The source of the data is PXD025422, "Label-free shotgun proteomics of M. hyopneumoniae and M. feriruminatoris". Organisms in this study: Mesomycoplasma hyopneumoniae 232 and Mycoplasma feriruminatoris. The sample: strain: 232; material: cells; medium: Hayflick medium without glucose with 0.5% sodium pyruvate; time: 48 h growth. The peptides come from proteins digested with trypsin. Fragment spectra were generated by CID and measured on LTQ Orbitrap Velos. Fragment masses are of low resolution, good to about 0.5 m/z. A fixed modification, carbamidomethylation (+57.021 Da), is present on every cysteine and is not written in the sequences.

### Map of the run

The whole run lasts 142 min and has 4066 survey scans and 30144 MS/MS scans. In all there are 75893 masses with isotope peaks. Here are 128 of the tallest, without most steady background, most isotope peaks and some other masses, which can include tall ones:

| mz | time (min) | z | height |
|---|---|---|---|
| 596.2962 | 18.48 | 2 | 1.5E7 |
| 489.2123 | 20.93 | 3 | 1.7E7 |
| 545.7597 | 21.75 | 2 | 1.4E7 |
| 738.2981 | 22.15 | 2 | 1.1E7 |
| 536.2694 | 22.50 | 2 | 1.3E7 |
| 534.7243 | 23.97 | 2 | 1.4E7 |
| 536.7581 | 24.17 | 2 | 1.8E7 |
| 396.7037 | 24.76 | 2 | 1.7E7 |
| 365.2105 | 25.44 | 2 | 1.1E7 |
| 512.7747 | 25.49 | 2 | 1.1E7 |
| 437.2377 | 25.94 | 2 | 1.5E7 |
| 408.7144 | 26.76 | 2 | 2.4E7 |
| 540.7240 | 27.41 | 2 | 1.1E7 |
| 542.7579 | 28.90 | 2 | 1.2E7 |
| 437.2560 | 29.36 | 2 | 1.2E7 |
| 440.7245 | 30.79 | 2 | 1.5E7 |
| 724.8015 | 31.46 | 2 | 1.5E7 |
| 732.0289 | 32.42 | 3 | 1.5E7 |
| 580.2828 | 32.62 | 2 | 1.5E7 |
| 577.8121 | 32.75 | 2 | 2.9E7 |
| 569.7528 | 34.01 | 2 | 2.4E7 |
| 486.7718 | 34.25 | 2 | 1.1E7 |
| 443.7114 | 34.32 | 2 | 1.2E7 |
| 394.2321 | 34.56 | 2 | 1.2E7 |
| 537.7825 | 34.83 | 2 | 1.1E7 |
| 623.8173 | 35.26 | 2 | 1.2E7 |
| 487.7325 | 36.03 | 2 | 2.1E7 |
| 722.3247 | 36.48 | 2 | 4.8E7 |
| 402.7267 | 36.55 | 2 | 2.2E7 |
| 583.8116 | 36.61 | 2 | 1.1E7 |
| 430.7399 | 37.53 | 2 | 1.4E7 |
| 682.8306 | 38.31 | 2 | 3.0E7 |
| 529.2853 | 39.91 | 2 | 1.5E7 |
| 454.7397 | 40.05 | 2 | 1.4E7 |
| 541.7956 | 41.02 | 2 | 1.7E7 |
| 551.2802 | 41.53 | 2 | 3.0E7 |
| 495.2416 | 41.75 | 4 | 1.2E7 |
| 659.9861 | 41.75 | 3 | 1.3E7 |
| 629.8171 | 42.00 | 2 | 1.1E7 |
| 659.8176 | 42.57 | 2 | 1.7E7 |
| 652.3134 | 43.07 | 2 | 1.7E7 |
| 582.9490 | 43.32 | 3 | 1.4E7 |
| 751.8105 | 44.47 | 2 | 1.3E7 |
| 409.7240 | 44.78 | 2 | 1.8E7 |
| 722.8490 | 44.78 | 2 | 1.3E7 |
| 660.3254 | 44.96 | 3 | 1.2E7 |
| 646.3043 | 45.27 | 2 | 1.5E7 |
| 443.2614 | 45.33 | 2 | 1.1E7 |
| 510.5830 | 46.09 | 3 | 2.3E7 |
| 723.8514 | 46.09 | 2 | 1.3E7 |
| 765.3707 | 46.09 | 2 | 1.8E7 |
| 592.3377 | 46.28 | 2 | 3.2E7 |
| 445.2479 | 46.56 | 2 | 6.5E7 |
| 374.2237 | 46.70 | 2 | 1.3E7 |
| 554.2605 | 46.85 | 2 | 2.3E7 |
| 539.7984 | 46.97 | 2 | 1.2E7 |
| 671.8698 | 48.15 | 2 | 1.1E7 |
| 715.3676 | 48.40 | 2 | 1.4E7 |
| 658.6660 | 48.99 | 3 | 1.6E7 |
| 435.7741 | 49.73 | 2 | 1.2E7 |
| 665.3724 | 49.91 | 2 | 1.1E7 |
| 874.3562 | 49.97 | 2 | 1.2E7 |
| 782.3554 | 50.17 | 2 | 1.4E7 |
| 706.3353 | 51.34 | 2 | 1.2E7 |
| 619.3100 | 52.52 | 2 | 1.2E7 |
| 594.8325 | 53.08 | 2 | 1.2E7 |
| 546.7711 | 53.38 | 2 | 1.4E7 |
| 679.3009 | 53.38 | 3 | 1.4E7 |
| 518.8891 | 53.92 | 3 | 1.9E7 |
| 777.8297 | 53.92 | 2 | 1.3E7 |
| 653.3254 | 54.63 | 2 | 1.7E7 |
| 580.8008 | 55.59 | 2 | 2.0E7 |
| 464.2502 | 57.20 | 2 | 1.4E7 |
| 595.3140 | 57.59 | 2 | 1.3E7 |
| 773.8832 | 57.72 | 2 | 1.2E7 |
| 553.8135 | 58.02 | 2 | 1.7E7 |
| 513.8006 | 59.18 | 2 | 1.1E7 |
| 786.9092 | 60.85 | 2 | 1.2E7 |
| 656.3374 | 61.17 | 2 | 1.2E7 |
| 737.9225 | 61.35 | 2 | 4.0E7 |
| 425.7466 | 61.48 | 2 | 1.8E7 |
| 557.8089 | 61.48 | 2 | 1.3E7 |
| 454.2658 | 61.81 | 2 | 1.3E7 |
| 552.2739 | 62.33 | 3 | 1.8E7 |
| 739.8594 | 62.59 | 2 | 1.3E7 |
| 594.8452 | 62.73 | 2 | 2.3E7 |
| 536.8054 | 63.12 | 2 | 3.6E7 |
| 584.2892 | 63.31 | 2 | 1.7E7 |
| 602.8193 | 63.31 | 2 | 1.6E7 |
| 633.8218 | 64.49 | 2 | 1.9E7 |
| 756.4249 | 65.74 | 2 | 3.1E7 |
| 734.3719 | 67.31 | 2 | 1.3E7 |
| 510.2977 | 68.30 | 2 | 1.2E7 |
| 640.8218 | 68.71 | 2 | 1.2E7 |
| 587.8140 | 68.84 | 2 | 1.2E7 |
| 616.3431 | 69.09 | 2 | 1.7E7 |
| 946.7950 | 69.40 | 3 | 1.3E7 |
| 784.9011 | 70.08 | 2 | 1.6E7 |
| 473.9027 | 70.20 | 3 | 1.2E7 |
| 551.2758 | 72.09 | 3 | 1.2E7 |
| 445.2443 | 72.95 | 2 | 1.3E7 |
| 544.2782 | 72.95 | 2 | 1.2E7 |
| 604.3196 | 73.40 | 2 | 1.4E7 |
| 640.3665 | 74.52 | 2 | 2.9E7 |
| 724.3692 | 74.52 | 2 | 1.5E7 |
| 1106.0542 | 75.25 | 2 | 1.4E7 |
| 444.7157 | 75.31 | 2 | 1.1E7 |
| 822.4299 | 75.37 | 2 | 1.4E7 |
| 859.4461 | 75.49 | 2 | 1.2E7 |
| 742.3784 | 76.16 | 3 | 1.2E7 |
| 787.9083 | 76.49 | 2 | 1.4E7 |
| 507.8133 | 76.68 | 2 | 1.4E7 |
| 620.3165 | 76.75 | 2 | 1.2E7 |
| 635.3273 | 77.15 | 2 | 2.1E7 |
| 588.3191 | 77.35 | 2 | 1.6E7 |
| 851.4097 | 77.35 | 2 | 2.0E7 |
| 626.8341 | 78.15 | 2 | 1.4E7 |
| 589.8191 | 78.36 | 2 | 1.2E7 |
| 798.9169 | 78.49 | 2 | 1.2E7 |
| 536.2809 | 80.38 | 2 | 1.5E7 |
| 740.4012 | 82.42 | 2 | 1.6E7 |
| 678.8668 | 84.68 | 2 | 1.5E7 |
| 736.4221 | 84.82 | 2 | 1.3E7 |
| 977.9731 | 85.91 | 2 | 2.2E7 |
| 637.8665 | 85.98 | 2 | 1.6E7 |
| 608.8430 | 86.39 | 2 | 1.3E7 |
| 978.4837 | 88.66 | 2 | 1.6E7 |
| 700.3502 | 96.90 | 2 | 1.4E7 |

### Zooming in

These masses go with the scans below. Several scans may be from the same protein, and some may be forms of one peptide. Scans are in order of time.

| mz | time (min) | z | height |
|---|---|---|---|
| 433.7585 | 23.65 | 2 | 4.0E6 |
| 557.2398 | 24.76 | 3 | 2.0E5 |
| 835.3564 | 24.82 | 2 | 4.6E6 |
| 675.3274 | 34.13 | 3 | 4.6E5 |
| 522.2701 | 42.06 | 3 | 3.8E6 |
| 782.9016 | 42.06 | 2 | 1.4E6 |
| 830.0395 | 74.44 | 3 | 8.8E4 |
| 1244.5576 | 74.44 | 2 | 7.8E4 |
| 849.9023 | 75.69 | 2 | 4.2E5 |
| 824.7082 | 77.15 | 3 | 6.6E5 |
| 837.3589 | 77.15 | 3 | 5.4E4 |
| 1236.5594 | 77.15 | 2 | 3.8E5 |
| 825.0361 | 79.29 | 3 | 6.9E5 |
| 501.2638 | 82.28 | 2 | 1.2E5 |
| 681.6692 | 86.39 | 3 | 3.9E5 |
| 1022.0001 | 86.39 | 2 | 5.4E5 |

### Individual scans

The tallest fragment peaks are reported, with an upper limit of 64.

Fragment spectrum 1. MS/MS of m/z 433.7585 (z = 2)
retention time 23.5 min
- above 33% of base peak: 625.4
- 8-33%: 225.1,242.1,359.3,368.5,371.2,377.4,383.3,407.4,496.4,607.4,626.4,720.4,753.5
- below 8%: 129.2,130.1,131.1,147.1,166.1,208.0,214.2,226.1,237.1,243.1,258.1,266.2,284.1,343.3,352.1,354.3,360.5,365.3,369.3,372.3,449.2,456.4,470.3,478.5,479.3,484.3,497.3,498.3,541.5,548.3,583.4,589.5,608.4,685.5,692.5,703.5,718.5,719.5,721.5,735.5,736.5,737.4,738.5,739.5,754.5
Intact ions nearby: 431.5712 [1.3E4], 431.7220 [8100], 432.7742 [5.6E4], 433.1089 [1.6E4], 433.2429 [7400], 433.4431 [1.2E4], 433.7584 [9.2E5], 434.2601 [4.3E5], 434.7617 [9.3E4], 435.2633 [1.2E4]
Fragment annotation: [(147.1, "y1 +K"), (284.1, "y2 +H"), (383.3, "y3 +V"), (496.4, "y4 +I"), (625.4, "y5 +E"), (753.5, "y6 +Q"), (377.4, "y6^2+"), (242.1, "b2 +IQ"), (371.2, "b3 +E"), (484.3, "b4 +I"), (583.4, "b5 +V"), (720.4, "b6 +H"), (266.2, "y2-H2O"), (365.3, "y3-H2O"), (479.3, "y4-NH3"), (607.4, "y5-H2O"), (735.5, "y6-H2O"), (736.5, "y6-NH3"), (225.1, "b2-NH3"), (354.3, "b3-NH3"), (703.5, "b6-NH3"), (372.3, "b3 isotope"), (497.3, "y4 isotope"), (626.4, "y5 isotope"), (721.5, "b6 isotope"), (737.4, "y6-NH3 isotope"), (754.5, "y6 isotope")]
Best match: IQEIVHK, 99%

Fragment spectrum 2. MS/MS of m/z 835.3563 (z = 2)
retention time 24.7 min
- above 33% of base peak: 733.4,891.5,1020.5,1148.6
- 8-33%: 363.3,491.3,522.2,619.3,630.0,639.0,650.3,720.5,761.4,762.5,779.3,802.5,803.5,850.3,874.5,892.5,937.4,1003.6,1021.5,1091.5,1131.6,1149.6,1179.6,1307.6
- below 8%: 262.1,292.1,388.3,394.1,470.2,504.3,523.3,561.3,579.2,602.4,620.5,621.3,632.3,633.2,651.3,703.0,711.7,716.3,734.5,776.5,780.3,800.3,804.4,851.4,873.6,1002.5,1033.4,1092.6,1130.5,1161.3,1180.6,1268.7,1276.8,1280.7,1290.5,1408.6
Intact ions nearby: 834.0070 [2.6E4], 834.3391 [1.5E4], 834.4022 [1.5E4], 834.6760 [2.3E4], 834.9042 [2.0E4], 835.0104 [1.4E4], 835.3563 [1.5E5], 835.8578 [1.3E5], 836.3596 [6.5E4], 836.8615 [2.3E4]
Fragment annotation: [(262.1, "y2 +SR"), (363.3, "y3 +T"), (491.3, "y4 +Q"), (619.3, "y5 +Q"), (733.4, "y6 +N"), (891.5, "y8 +AS"), (1020.5, "y9 +E"), (1091.5, "y10 +A"), (1148.6, "y11 +G"), (1276.8, "y12 +Q"), (639.0, "y12^2+"), (720.5, "y13^2+ +Y"), (394.1, "b3 +DDY"), (522.2, "b4 +Q"), (579.2, "b5 +G"), (650.3, "b6 +A"), (779.3, "b7 +E"), (850.3, "b8 +A"), (937.4, "b9 +S"), (1179.6, "b11 +NQ"), (1307.6, "b12 +Q"), (1408.6, "b13 +T"), (602.4, "y5-NH3"), (716.3, "y6-NH3"), (802.5, "y7-H2O"), (803.5, "y7-NH3"), (873.6, "y8-H2O"), (874.5, "y8-NH3"), (1002.5, "y9-H2O"), (1003.6, "y9-NH3"), (1130.5, "y11-H2O"), (1131.6, "y11-NH3"), (630.0, "y12-H2O^2+"), (504.3, "b4-H2O"), (561.3, "b5-H2O"), (632.3, "b6-H2O"), (633.2, "b6-NH3"), (761.4, "b7-H2O"), (1033.4, "b10-H2O"), (1290.5, "b12-NH3"), (523.3, "b4 isotope"), (620.5, "y5 isotope"), (651.3, "b6 isotope"), (734.5, "y6 isotope"), (780.3, "b7 isotope"), (804.4, "y7-NH3 isotope"), (851.4, "b8 isotope"), (892.5, "y8 isotope"), (1021.5, "y9 isotope"), (1092.6, "y10 isotope"), (1149.6, "y11 isotope"), (1180.6, "b11 isotope")]
Best match: DDYQGAEASNQQTSR, 99%

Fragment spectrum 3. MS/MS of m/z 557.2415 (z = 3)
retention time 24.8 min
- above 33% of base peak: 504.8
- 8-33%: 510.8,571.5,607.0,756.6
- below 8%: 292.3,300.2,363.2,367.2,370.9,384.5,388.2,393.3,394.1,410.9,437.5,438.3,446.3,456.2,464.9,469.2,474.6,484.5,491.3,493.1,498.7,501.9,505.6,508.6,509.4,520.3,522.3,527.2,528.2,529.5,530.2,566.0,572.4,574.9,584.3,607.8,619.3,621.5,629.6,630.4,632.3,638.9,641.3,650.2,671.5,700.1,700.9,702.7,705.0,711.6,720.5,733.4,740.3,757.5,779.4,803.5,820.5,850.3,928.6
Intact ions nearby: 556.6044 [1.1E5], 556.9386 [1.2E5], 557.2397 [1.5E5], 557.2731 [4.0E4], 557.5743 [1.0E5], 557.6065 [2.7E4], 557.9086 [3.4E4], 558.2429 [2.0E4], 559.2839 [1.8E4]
Same neutral mass as scan 2, in a different charge state and at about the same time. The peaks in common include scan 2's b6, b7, y3, y4, y5, y6, y12^2+ and y13^2+.
Fragment annotation: [(363.2, "y3 +TSR"), (491.3, "y4 +Q"), (619.3, "y5 +Q"), (733.4, "y6 +N"), (410.9, "y7^2+ +S"), (446.3, "y8^2+ +A"), (510.8, "y9^2+ +E"), (574.9, "y11^2+ +GA"), (638.9, "y12^2+ +Q"), (720.5, "y13^2+ +Y"), (394.1, "b3 +DDY"), (522.3, "b4 +Q"), (650.2, "b6 +GA"), (779.4, "b7 +E")]
Best match: DDYQGAEASNQQTSR, 99%

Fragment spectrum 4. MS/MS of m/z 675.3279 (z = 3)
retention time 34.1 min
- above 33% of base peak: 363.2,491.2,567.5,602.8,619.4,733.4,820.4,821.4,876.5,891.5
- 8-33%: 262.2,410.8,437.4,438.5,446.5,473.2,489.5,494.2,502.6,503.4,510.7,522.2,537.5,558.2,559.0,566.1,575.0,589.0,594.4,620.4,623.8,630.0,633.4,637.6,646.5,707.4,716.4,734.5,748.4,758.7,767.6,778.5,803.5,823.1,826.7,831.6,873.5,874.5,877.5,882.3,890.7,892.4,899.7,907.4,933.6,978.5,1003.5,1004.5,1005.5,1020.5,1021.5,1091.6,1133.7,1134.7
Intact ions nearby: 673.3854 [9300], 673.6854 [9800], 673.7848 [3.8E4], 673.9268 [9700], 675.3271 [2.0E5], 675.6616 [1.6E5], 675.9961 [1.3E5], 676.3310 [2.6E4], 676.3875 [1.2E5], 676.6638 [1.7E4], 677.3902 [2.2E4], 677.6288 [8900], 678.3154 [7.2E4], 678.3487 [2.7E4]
Against scan 3, this peptide measures about 354.26 Da heavier. Shared peaks include scan 3's y3, y4, y5, y6, y7^2+, y8^2+, y9^2+ and y11^2+. Shifted by that mass: scan 3's b3 to 748.4 (b6 here), b4 to 876.5 (b7 here), b6 to 1004.5 (b9 here), b7 to 1133.7 (b10 here).
Fragment annotation: [(262.2, "y2 +SR"), (363.2, "y3 +T"), (491.2, "y4 +Q"), (619.4, "y5 +Q"), (733.4, "y6 +N"), (820.4, "y7 +S"), (410.8, "y7^2+"), (891.5, "y8 +A"), (446.5, "y8^2+"), (1020.5, "y9 +E"), (510.7, "y9^2+"), (1091.6, "y10 +A"), (575.0, "y11^2+ +G"), (899.7, "y16^2+"), (748.4, "b6"), (876.5, "b7 +Q"), (933.6, "b8 +G"), (1004.5, "b9 +A"), (1133.7, "b10 +E"), (567.5, "b10^2+"), (602.8, "b11^2+ +A"), (646.5, "b12^2+ +S"), (767.6, "b14^2+ +NQ"), (831.6, "b15^2+ +Q"), (882.3, "b16^2+ +T"), (716.4, "y6-NH3"), (1003.5, "y9-NH3"), (620.4, "y5 isotope"), (734.5, "y6 isotope"), (821.4, "y7 isotope"), (877.5, "b7 isotope"), (892.4, "y8 isotope"), (1005.5, "b9 isotope"), (1021.5, "y9 isotope"), (1134.7, "b10 isotope")]
Best match: LIKDDYQGAEASNQQTSR, 99%

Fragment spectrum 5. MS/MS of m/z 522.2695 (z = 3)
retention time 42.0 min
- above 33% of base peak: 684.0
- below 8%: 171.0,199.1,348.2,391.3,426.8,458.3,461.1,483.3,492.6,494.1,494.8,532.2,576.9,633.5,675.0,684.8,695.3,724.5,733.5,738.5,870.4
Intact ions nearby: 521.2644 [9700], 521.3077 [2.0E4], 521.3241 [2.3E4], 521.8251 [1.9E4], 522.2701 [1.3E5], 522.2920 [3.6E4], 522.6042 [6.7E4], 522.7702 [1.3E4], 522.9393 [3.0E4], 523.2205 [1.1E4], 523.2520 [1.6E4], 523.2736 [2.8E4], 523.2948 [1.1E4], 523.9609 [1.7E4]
Fragment annotation: [(461.1, "y4"), (532.2, "y5 +A"), (695.3, "y6 +Y"), (633.5, "y11^2+"), (684.0, "y12^2+ +T"), (733.5, "y13^2+ +V"), (199.1, "b2 +VV"), (870.4, "b8"), (724.5, "y13-H2O^2+"), (171.0, "a2")]
Best match: VVTIRDDAYAENAK, 99%

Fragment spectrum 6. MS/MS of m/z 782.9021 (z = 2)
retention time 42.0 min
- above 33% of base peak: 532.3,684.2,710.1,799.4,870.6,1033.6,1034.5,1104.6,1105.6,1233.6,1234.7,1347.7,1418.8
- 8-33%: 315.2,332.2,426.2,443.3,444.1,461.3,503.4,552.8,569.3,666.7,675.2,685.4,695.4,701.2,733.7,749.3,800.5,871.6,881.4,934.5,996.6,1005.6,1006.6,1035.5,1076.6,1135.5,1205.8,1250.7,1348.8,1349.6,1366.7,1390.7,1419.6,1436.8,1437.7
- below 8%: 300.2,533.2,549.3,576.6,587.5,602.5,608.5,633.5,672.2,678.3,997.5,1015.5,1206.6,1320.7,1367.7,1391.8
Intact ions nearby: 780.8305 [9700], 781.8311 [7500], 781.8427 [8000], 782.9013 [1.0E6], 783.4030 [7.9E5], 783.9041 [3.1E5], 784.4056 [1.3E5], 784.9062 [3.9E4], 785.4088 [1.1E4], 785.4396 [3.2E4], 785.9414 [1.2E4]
The same neutral mass as scan 5, at another charge and at about the same time. The peaks in common include that scan's b8, y4, y5, y6, y11^2+, y12^2+ and y13^2+.
Fragment annotation: [(332.2, "y3 +NAK"), (461.3, "y4 +E"), (532.3, "y5 +A"), (695.4, "y6 +Y"), (881.4, "y8 +DA"), (996.6, "y9 +D"), (633.5, "y11^2+ +IR"), (1366.7, "y12 +T"), (684.2, "y12^2+"), (733.7, "y13^2+ +V"), (300.2, "b3 +VVT"), (569.3, "b5 +IR"), (799.4, "b7 +DD"), (870.6, "b8 +A"), (1033.6, "b9 +Y"), (1104.6, "b10 +A"), (552.8, "b10^2+"), (1233.6, "b11 +E"), (1347.7, "b12 +N"), (1418.8, "b13 +A"), (710.1, "b13^2+"), (315.2, "y3-NH3"), (443.3, "y4-H2O"), (678.3, "y6-NH3"), (1135.5, "y10-NH3"), (1015.5, "b9-H2O"), (1076.6, "a10"), (1390.7, "a13"), (533.2, "y5 isotope"), (800.5, "b7 isotope"), (871.6, "b8 isotope"), (997.5, "y9 isotope"), (1034.5, "b9 isotope"), (1105.6, "b10 isotope"), (1234.7, "b11 isotope"), (1348.8, "b12 isotope"), (1367.7, "y12 isotope"), (1419.6, "b13 isotope")]
Best match: VVTIRDDAYAENAK, 99%

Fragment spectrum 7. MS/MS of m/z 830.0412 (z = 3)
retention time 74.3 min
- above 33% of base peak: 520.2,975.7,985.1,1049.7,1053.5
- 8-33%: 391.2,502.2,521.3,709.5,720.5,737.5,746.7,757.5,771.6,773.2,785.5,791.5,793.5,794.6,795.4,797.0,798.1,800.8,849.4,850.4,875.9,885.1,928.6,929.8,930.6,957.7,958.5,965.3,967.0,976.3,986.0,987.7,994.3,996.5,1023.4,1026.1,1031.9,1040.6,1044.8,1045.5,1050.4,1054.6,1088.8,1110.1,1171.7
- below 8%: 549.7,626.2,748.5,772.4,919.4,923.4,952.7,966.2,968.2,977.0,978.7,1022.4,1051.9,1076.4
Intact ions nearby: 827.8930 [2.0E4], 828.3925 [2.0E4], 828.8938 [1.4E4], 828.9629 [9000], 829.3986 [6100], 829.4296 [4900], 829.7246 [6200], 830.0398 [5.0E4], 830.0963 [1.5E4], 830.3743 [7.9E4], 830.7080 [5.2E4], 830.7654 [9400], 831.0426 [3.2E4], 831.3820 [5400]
Fragment annotation: [(391.2, "y3 +PFK"), (520.2, "y4 +E"), (720.5, "y6 +SL"), (849.4, "y7 +E"), (996.5, "y8 +F"), (1053.5, "y9 +G"), (757.5, "y14^2+"), (923.4, "y17^2+ +M[Oxidation]GQ"), (987.7, "y18^2+ +Q"), (1051.9, "y19^2+ +Q"), (1076.4, "b10"), (746.7, "b15^2+"), (885.1, "b17^2+ +FE"), (928.6, "b18^2+ +S"), (985.1, "b19^2+ +L"), (1049.7, "b20^2+ +E"), (1171.7, "b22^2+ +PF"), (502.2, "y4-H2O"), (748.5, "y14-H2O^2+"), (875.9, "b17-H2O^2+"), (919.4, "b18-H2O^2+"), (1040.6, "b20-H2O^2+"), (976.3, "b19-H2O^2+ or b19-NH3^2+"), (521.3, "y4 isotope"), (850.4, "y7 isotope"), (1054.6, "y9 isotope")]
Best match: TNNGQQM[Oxidation]GQTGSSQGFESLEPFK, 99%

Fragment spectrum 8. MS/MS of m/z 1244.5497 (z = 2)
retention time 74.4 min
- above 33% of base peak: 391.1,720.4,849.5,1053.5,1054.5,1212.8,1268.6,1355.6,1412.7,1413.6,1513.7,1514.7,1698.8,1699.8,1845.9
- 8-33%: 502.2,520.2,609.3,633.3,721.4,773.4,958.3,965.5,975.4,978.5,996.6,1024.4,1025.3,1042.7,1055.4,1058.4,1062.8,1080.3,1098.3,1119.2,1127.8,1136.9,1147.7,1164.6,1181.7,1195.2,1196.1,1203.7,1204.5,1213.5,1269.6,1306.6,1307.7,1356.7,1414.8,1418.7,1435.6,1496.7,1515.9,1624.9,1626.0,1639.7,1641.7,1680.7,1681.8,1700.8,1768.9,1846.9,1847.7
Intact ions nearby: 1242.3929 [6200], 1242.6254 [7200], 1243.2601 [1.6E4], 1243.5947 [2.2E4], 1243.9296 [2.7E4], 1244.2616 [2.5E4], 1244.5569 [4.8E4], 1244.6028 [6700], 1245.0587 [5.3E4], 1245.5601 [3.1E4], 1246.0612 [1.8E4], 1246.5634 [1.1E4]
The same neutral mass as scan 7, at another charge and at about the same time. Shared peaks include that scan's y3, y4, y6, y7, y8 and y9.
Fragment annotation: [(391.1, "y3 +PFK"), (520.2, "y4 +E"), (633.3, "y5 +L"), (720.4, "y6 +S"), (849.5, "y7 +E"), (996.6, "y8 +F"), (1053.5, "y9 +G"), (1181.7, "y10 +Q"), (1268.6, "y11 +S"), (1355.6, "y12 +S"), (1412.7, "y13 +G"), (1513.7, "y14 +T"), (1641.7, "y15 +Q"), (1698.8, "y16 +G"), (1845.9, "y17 +M[Oxidation]"), (1136.9, "y21^2+"), (975.4, "b9"), (1435.6, "b14"), (1639.7, "b16 +GF"), (502.2, "y4-H2O"), (1164.6, "y10-NH3"), (1496.7, "y14-NH3"), (1681.8, "y16-NH3"), (1042.7, "y19-H2O^2+"), (773.4, "b7-NH3"), (958.3, "b9-NH3"), (1058.4, "b10-H2O"), (978.5, "y8-H2O or y18-H2O^2+"), (721.4, "y6 isotope"), (1054.5, "y9 isotope"), (1269.6, "y11 isotope"), (1356.7, "y12 isotope"), (1413.6, "y13 isotope"), (1514.7, "y14 isotope"), (1699.8, "y16 isotope"), (1846.9, "y17 isotope")]
Best match: TNNGQQM[Oxidation]GQTGSSQGFESLEPFK, 90%

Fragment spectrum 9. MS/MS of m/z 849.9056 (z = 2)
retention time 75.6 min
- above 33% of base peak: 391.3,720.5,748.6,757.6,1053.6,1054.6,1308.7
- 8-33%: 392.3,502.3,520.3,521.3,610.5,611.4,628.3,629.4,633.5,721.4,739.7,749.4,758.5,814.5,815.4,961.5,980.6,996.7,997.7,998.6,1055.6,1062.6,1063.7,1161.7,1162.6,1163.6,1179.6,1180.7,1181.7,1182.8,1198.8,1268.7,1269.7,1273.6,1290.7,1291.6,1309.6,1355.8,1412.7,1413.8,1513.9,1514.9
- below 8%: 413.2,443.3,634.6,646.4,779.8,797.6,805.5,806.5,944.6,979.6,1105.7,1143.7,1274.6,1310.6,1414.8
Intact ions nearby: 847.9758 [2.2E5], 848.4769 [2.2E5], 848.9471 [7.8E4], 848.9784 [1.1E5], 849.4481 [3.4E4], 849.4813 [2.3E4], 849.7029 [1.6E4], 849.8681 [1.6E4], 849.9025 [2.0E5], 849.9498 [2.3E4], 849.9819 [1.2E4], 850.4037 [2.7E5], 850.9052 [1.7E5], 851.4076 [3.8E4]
Against scan 8, this peptide measures about 789.29 Da lighter. The peaks in common include that scan's y6, y8, y9, y10, y11, y12, y13 and y14. Moved by the same mass: that scan's b14 to 646.4 (b7 here).
Fragment annotation: [(391.3, "y3 +PFK"), (520.3, "y4 +E"), (633.5, "y5 +L"), (720.5, "y6 +S"), (996.7, "y8 +FE"), (1053.6, "y9 +G"), (1181.7, "y10 +Q"), (1268.7, "y11 +S"), (1355.8, "y12 +S"), (1412.7, "y13 +G"), (1513.9, "y14 +T"), (757.6, "y14^2+"), (646.4, "b7"), (1179.6, "b12"), (1308.7, "b13 +E"), (502.3, "y4-H2O"), (748.6, "y14-H2O^2+"), (413.2, "b5-H2O"), (628.3, "b7-H2O"), (961.5, "b10-H2O"), (1161.7, "b12-H2O"), (1290.7, "b13-H2O"), (392.3, "y3 isotope"), (521.3, "y4 isotope"), (721.4, "y6 isotope"), (997.7, "y8 isotope"), (1054.6, "y9 isotope"), (1162.6, "b12-H2O isotope"), (1180.7, "b12 isotope"), (1182.8, "y10 isotope"), (1269.7, "y11 isotope"), (1309.6, "b13 isotope"), (1413.8, "y13 isotope")]
Best match: GQTGSSQGFESLEPFK, 99%

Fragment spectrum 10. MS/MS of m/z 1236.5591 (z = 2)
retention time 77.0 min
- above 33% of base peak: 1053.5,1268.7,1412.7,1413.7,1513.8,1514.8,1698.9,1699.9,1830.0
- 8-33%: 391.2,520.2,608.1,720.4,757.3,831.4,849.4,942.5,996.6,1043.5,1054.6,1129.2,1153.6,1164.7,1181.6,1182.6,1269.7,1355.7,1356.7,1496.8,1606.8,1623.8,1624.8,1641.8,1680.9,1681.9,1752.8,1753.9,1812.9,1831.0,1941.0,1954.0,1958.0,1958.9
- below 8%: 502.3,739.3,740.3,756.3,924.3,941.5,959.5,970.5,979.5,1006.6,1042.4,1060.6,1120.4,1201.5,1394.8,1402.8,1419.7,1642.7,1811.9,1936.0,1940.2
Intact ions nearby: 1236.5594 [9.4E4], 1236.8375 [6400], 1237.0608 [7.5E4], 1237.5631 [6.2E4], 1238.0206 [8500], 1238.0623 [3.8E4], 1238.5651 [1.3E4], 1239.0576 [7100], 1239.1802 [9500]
Compared with scan 8, the neutral mass is about 15.98 Da lighter. Shared peaks include scan 8's y9, y10, y11, y12, y13, y14, y15 and y16. Shifted by that mass, divided by the ion's charge: scan 8's b9 to 959.5, b14 to 1419.7, y17 to 1830.0, y21^2+ to 1129.2.
Fragment annotation: [(391.2, "y3 +PFK"), (520.2, "y4 +E"), (720.4, "y6 +SL"), (849.4, "y7 +E"), (996.6, "y8 +F"), (1053.5, "y9 +G"), (1181.6, "y10 +Q"), (1268.7, "y11 +S"), (1355.7, "y12 +S"), (1412.7, "y13 +G"), (1513.8, "y14 +T"), (1641.8, "y15 +Q"), (1698.9, "y16 +G"), (1830.0, "y17 +M"), (1958.0, "y18 +Q"), (1129.2, "y21^2+ +NGQ"), (831.4, "b8"), (959.5, "b9 +Q"), (1060.6, "b10 +T"), (1419.7, "b14"), (1752.8, "b17 +GFE"), (502.3, "y4-H2O"), (1164.7, "y10-NH3"), (1394.8, "y13-H2O"), (1496.8, "y14-NH3"), (1624.8, "y15-NH3"), (1680.9, "y16-H2O"), (1811.9, "y17-H2O"), (1812.9, "y17-NH3"), (970.5, "y18-H2O^2+"), (756.3, "b7-H2O"), (757.3, "b7-NH3"), (941.5, "b9-H2O"), (942.5, "b9-NH3"), (1042.4, "b10-H2O"), (1043.5, "b10-NH3"), (1936.0, "b19-NH3"), (1623.8, "b16 or y15-H2O"), (1054.6, "y9 isotope"), (1182.6, "y10 isotope"), (1269.7, "y11 isotope"), (1356.7, "y12 isotope"), (1413.7, "y13 isotope"), (1514.8, "y14 isotope"), (1642.7, "y15 isotope"), (1681.9, "y16-H2O isotope"), (1699.9, "y16 isotope"), (1753.9, "b17 isotope"), (1831.0, "y17 isotope"), (1958.9, "y18 isotope")]
Best match: TNNGQQMGQTGSSQGFESLEPFK, 99%

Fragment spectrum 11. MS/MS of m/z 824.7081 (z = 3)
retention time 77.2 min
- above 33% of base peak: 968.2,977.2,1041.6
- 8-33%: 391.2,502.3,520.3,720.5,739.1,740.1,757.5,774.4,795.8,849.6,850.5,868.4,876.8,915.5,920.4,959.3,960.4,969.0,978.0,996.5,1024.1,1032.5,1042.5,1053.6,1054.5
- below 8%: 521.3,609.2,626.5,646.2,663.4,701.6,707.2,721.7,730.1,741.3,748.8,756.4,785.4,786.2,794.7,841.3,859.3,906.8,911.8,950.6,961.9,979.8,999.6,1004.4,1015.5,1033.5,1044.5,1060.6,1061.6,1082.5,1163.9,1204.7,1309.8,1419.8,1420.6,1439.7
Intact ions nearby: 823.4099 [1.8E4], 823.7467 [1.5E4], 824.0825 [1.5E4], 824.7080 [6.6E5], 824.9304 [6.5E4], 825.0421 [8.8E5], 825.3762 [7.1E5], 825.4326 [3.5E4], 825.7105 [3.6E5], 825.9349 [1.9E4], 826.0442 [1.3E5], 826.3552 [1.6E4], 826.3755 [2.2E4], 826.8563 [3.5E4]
Same neutral mass as scan 10, at another charge and at about the same time. Recurring here: that scan's b9, b10, y3, y4, y6, y7, y8 and y9.
Fragment annotation: [(391.2, "y3 +PFK"), (520.3, "y4 +E"), (720.5, "y6 +SL"), (849.6, "y7 +E"), (996.5, "y8 +F"), (1053.6, "y9 +G"), (757.5, "y14^2+"), (915.5, "y17^2+ +MGQ"), (774.4, "b7"), (959.3, "b9 +GQ"), (1060.6, "b10 +T"), (1204.7, "b12 +GS"), (646.2, "b13^2+ +S"), (739.1, "b15^2+ +QG"), (876.8, "b17^2+ +FE"), (920.4, "b18^2+ +S"), (977.2, "b19^2+ +L"), (1041.6, "b20^2+ +E"), (502.3, "y4-H2O"), (756.4, "b7-H2O"), (968.2, "b19-H2O^2+"), (1032.5, "a10 or b20-H2O^2+"), (521.3, "y4 isotope"), (850.5, "y7 isotope"), (960.4, "b9 isotope"), (1054.5, "y9 isotope"), (1061.6, "b10 isotope")]
Best match: TNNGQQMGQTGSSQGFESLEPFK, 99%

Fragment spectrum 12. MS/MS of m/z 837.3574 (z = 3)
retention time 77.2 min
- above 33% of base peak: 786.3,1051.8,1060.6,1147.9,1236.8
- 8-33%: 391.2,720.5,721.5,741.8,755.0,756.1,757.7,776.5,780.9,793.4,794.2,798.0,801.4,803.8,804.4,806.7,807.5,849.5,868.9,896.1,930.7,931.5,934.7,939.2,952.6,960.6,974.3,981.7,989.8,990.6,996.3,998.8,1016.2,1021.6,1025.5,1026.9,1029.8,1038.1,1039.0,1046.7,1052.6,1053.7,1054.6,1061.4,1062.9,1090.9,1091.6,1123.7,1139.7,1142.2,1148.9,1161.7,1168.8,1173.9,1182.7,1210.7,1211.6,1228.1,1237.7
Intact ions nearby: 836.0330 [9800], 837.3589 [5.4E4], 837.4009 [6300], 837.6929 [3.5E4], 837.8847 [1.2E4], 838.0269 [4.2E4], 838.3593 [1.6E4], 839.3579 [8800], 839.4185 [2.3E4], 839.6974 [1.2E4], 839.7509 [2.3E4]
Fragment annotation: -
Best match: no reliable match

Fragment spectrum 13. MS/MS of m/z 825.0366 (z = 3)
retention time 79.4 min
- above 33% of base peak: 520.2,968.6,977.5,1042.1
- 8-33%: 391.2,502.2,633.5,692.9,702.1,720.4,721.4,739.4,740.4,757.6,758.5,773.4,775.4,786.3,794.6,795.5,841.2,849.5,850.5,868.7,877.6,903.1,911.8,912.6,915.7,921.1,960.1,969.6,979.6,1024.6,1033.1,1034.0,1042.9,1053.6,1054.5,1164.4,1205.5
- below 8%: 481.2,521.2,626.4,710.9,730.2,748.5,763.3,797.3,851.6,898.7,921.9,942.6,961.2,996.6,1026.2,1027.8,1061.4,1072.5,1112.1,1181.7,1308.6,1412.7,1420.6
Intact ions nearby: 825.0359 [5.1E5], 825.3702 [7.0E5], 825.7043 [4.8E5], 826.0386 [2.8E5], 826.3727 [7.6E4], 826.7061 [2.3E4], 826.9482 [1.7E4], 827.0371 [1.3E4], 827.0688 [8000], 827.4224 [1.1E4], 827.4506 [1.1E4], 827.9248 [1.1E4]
Against scan 10, this peptide measures about 0.98 Da heavier. The peaks in common include that scan's y3, y4, y6, y7, y8, y9, y10 and y13.
Fragment annotation: [(391.2, "y3 +PFK"), (520.2, "y4 +E"), (633.5, "y5 +L"), (720.4, "y6 +S"), (849.5, "y7 +E"), (996.6, "y8 +F"), (1053.6, "y9 +G"), (1181.7, "y10 +Q"), (1412.7, "y13 +GSS"), (757.6, "y14^2+ +T"), (915.7, "y17^2+ +MGQ"), (979.6, "y18^2+ +Q"), (775.4, "b7"), (960.1, "b9 +GQ"), (1061.4, "b10 +T"), (1205.5, "b12 +GS"), (1420.6, "b14 +SQ"), (710.9, "b14^2+"), (739.4, "b15^2+ +G"), (877.6, "b17^2+ +FE"), (921.1, "b18^2+ +S"), (977.5, "b19^2+ +L"), (1042.1, "b20^2+ +E"), (502.2, "y4-H2O"), (748.5, "y14-H2O^2+"), (702.1, "b14-H2O^2+"), (868.7, "b17-H2O^2+"), (911.8, "b18-H2O^2+"), (968.6, "b19-H2O^2+"), (1033.1, "b20-H2O^2+"), (521.2, "y4 isotope"), (850.5, "y7 isotope"), (961.2, "b9 isotope"), (1054.5, "y9 isotope")]
Best match: TNN[Deamidated]GQQMGQTGSSQGFESLEPFK, 60% or TN[Deamidated]NGQQMGQTGSSQGFESLEPFK, 15% or TNNGQ[Deamidated]QMGQTGSSQGFESLEPFK, 10% or TNNGQQ[Deamidated]MGQTGSSQGFESLEPFK, 5%
Localization is not certain.

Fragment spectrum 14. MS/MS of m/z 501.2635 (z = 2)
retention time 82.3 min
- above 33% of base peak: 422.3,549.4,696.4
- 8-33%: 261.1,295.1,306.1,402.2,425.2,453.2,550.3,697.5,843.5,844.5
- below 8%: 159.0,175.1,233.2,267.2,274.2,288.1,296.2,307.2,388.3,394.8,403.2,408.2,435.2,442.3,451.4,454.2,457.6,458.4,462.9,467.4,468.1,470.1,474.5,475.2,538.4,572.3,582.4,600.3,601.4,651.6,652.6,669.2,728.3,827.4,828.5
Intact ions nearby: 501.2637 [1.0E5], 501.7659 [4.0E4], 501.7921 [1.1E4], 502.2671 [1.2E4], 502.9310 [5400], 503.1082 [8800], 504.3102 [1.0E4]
Fragment annotation: [(175.1, "y1 +R"), (274.2, "y2 +V"), (402.2, "y3 +Q"), (549.4, "y4 +F"), (696.4, "y5 +F"), (843.5, "y6 +F"), (422.3, "y6^2+"), (159.0, "b2 +SA"), (306.1, "b3 +F"), (453.2, "b4 +F"), (600.3, "b5 +F"), (728.3, "b6 +Q"), (827.4, "b7 +V"), (435.2, "b4-H2O"), (582.4, "b5-H2O"), (425.2, "a4"), (572.3, "a5"), (403.2, "y3 isotope"), (454.2, "b4 isotope"), (550.3, "y4 isotope"), (601.4, "b5 isotope"), (697.5, "y5 isotope"), (828.5, "b7 isotope"), (844.5, "y6 isotope")]
Best match: SAFFFQVR, 99%

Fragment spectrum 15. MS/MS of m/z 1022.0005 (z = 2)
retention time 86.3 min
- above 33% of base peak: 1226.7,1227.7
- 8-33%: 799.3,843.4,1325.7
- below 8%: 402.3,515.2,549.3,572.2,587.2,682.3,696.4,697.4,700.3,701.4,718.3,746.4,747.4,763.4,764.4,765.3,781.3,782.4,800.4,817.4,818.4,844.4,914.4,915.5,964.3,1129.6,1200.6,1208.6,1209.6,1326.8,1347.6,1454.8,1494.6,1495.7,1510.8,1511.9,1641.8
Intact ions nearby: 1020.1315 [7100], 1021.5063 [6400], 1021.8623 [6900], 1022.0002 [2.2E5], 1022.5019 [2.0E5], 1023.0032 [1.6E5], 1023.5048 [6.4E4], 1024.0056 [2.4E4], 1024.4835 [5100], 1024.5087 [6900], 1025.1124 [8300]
Against scan 14, this peptide measures about 1041.47 Da heavier. Recurring here: scan 14's y4, y5 and y6. Shifted by that mass: that scan's b3 to 1347.6 (b13 here), b4 to 1494.6 (b14 here).
Fragment annotation: [(549.3, "y4"), (696.4, "y5 +F"), (843.4, "y6 +F"), (1226.7, "y10"), (1325.7, "y11 +V"), (1510.8, "y13 +GQ"), (718.3, "b7"), (817.4, "b8 +V"), (1347.6, "b13"), (1494.6, "b14 +F"), (1208.6, "y10-H2O"), (515.2, "b5-H2O"), (572.2, "b6-H2O"), (700.3, "b7-H2O"), (799.3, "b8-H2O"), (697.4, "y5 isotope"), (818.4, "b8 isotope"), (844.4, "y6 isotope"), (1227.7, "y10 isotope"), (1326.8, "y11 isotope"), (1495.7, "b14 isotope"), (1511.9, "y13 isotope")]
Best match: ETSSQGQVPQSAFFFQVR, 99%

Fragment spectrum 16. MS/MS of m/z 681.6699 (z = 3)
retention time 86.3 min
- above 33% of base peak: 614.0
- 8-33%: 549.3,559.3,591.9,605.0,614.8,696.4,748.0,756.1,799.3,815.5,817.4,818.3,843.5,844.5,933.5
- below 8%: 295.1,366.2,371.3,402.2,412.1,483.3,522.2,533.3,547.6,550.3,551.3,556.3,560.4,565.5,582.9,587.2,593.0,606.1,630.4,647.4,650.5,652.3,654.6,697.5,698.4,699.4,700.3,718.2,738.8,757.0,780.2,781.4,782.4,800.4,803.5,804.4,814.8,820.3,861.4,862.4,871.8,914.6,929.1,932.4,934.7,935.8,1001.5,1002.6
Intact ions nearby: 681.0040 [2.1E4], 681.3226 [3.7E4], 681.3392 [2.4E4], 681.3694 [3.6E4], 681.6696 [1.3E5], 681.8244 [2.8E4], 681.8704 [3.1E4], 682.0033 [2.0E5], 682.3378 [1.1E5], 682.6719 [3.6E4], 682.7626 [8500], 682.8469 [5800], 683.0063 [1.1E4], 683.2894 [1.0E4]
Same neutral mass as scan 15, at another charge and at about the same time. Recurring here: that scan's b8, y4, y5 and y6.
Fragment annotation: [(402.2, "y3 +QVR"), (549.3, "y4 +F"), (696.4, "y5 +F"), (843.5, "y6 +F"), (1001.5, "y8 +SA"), (614.0, "y10^2+ +PQ"), (756.1, "y13^2+ +GQV"), (533.3, "b5"), (817.4, "b8 +GQV"), (748.0, "b14^2+"), (605.0, "y10-H2O^2+"), (700.3, "b7-H2O"), (799.3, "b8-H2O"), (591.9, "b12-H2O^2+"), (550.3, "y4 isotope"), (697.5, "y5 isotope"), (818.3, "b8 isotope")]
Best match: ETSSQGQVPQSAFFFQVR, 99%

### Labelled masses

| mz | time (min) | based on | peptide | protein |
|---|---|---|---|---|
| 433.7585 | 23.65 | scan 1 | IQEIVHK | p146 |
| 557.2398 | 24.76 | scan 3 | DDYQGAEASNQQTSR | p146 |
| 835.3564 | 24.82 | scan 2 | DDYQGAEASNQQTSR | p146 |
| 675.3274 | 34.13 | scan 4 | LIKDDYQGAEASNQQTSR | p146 |
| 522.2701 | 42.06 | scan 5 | VVTIRDDAYAENAK | p146 |
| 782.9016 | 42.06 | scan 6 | VVTIRDDAYAENAK | p146 |
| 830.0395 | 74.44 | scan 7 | TNNGQQM[Oxidation]GQTGSSQGFESLEPFK | p146 |
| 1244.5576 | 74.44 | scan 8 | TNNGQQM[Oxidation]GQTGSSQGFESLEPFK | p146 |
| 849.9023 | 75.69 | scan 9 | GQTGSSQGFESLEPFK | p146 |
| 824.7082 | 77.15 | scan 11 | TNNGQQMGQTGSSQGFESLEPFK | p146 |
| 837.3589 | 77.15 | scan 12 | unlabelled | - |
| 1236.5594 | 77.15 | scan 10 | TNNGQQMGQTGSSQGFESLEPFK | p146 |
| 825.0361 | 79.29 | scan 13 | TNN[Deamidated]GQQMGQTGSSQGFESLEPFK (site uncertain) | p146 |
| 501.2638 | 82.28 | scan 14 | SAFFFQVR | p146 |
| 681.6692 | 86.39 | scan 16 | ETSSQGQVPQSAFFFQVR | p146 |
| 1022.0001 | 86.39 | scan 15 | ETSSQGQVPQSAFFFQVR | p146 |

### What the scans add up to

- Scans 1, 2, 3, 4, 5, 6, 7, 8, 9, 10, 11, 13, 14, 15 and 16: 8 peptides of P146 adhesin like-protein, p97 paralog (p146, Q5ZZM3, Mesomycoplasma hyopneumoniae). These scans cover residues 1169-1191, 1193-1199, 1208-1221 and 1252-1287 of its 1317 residues.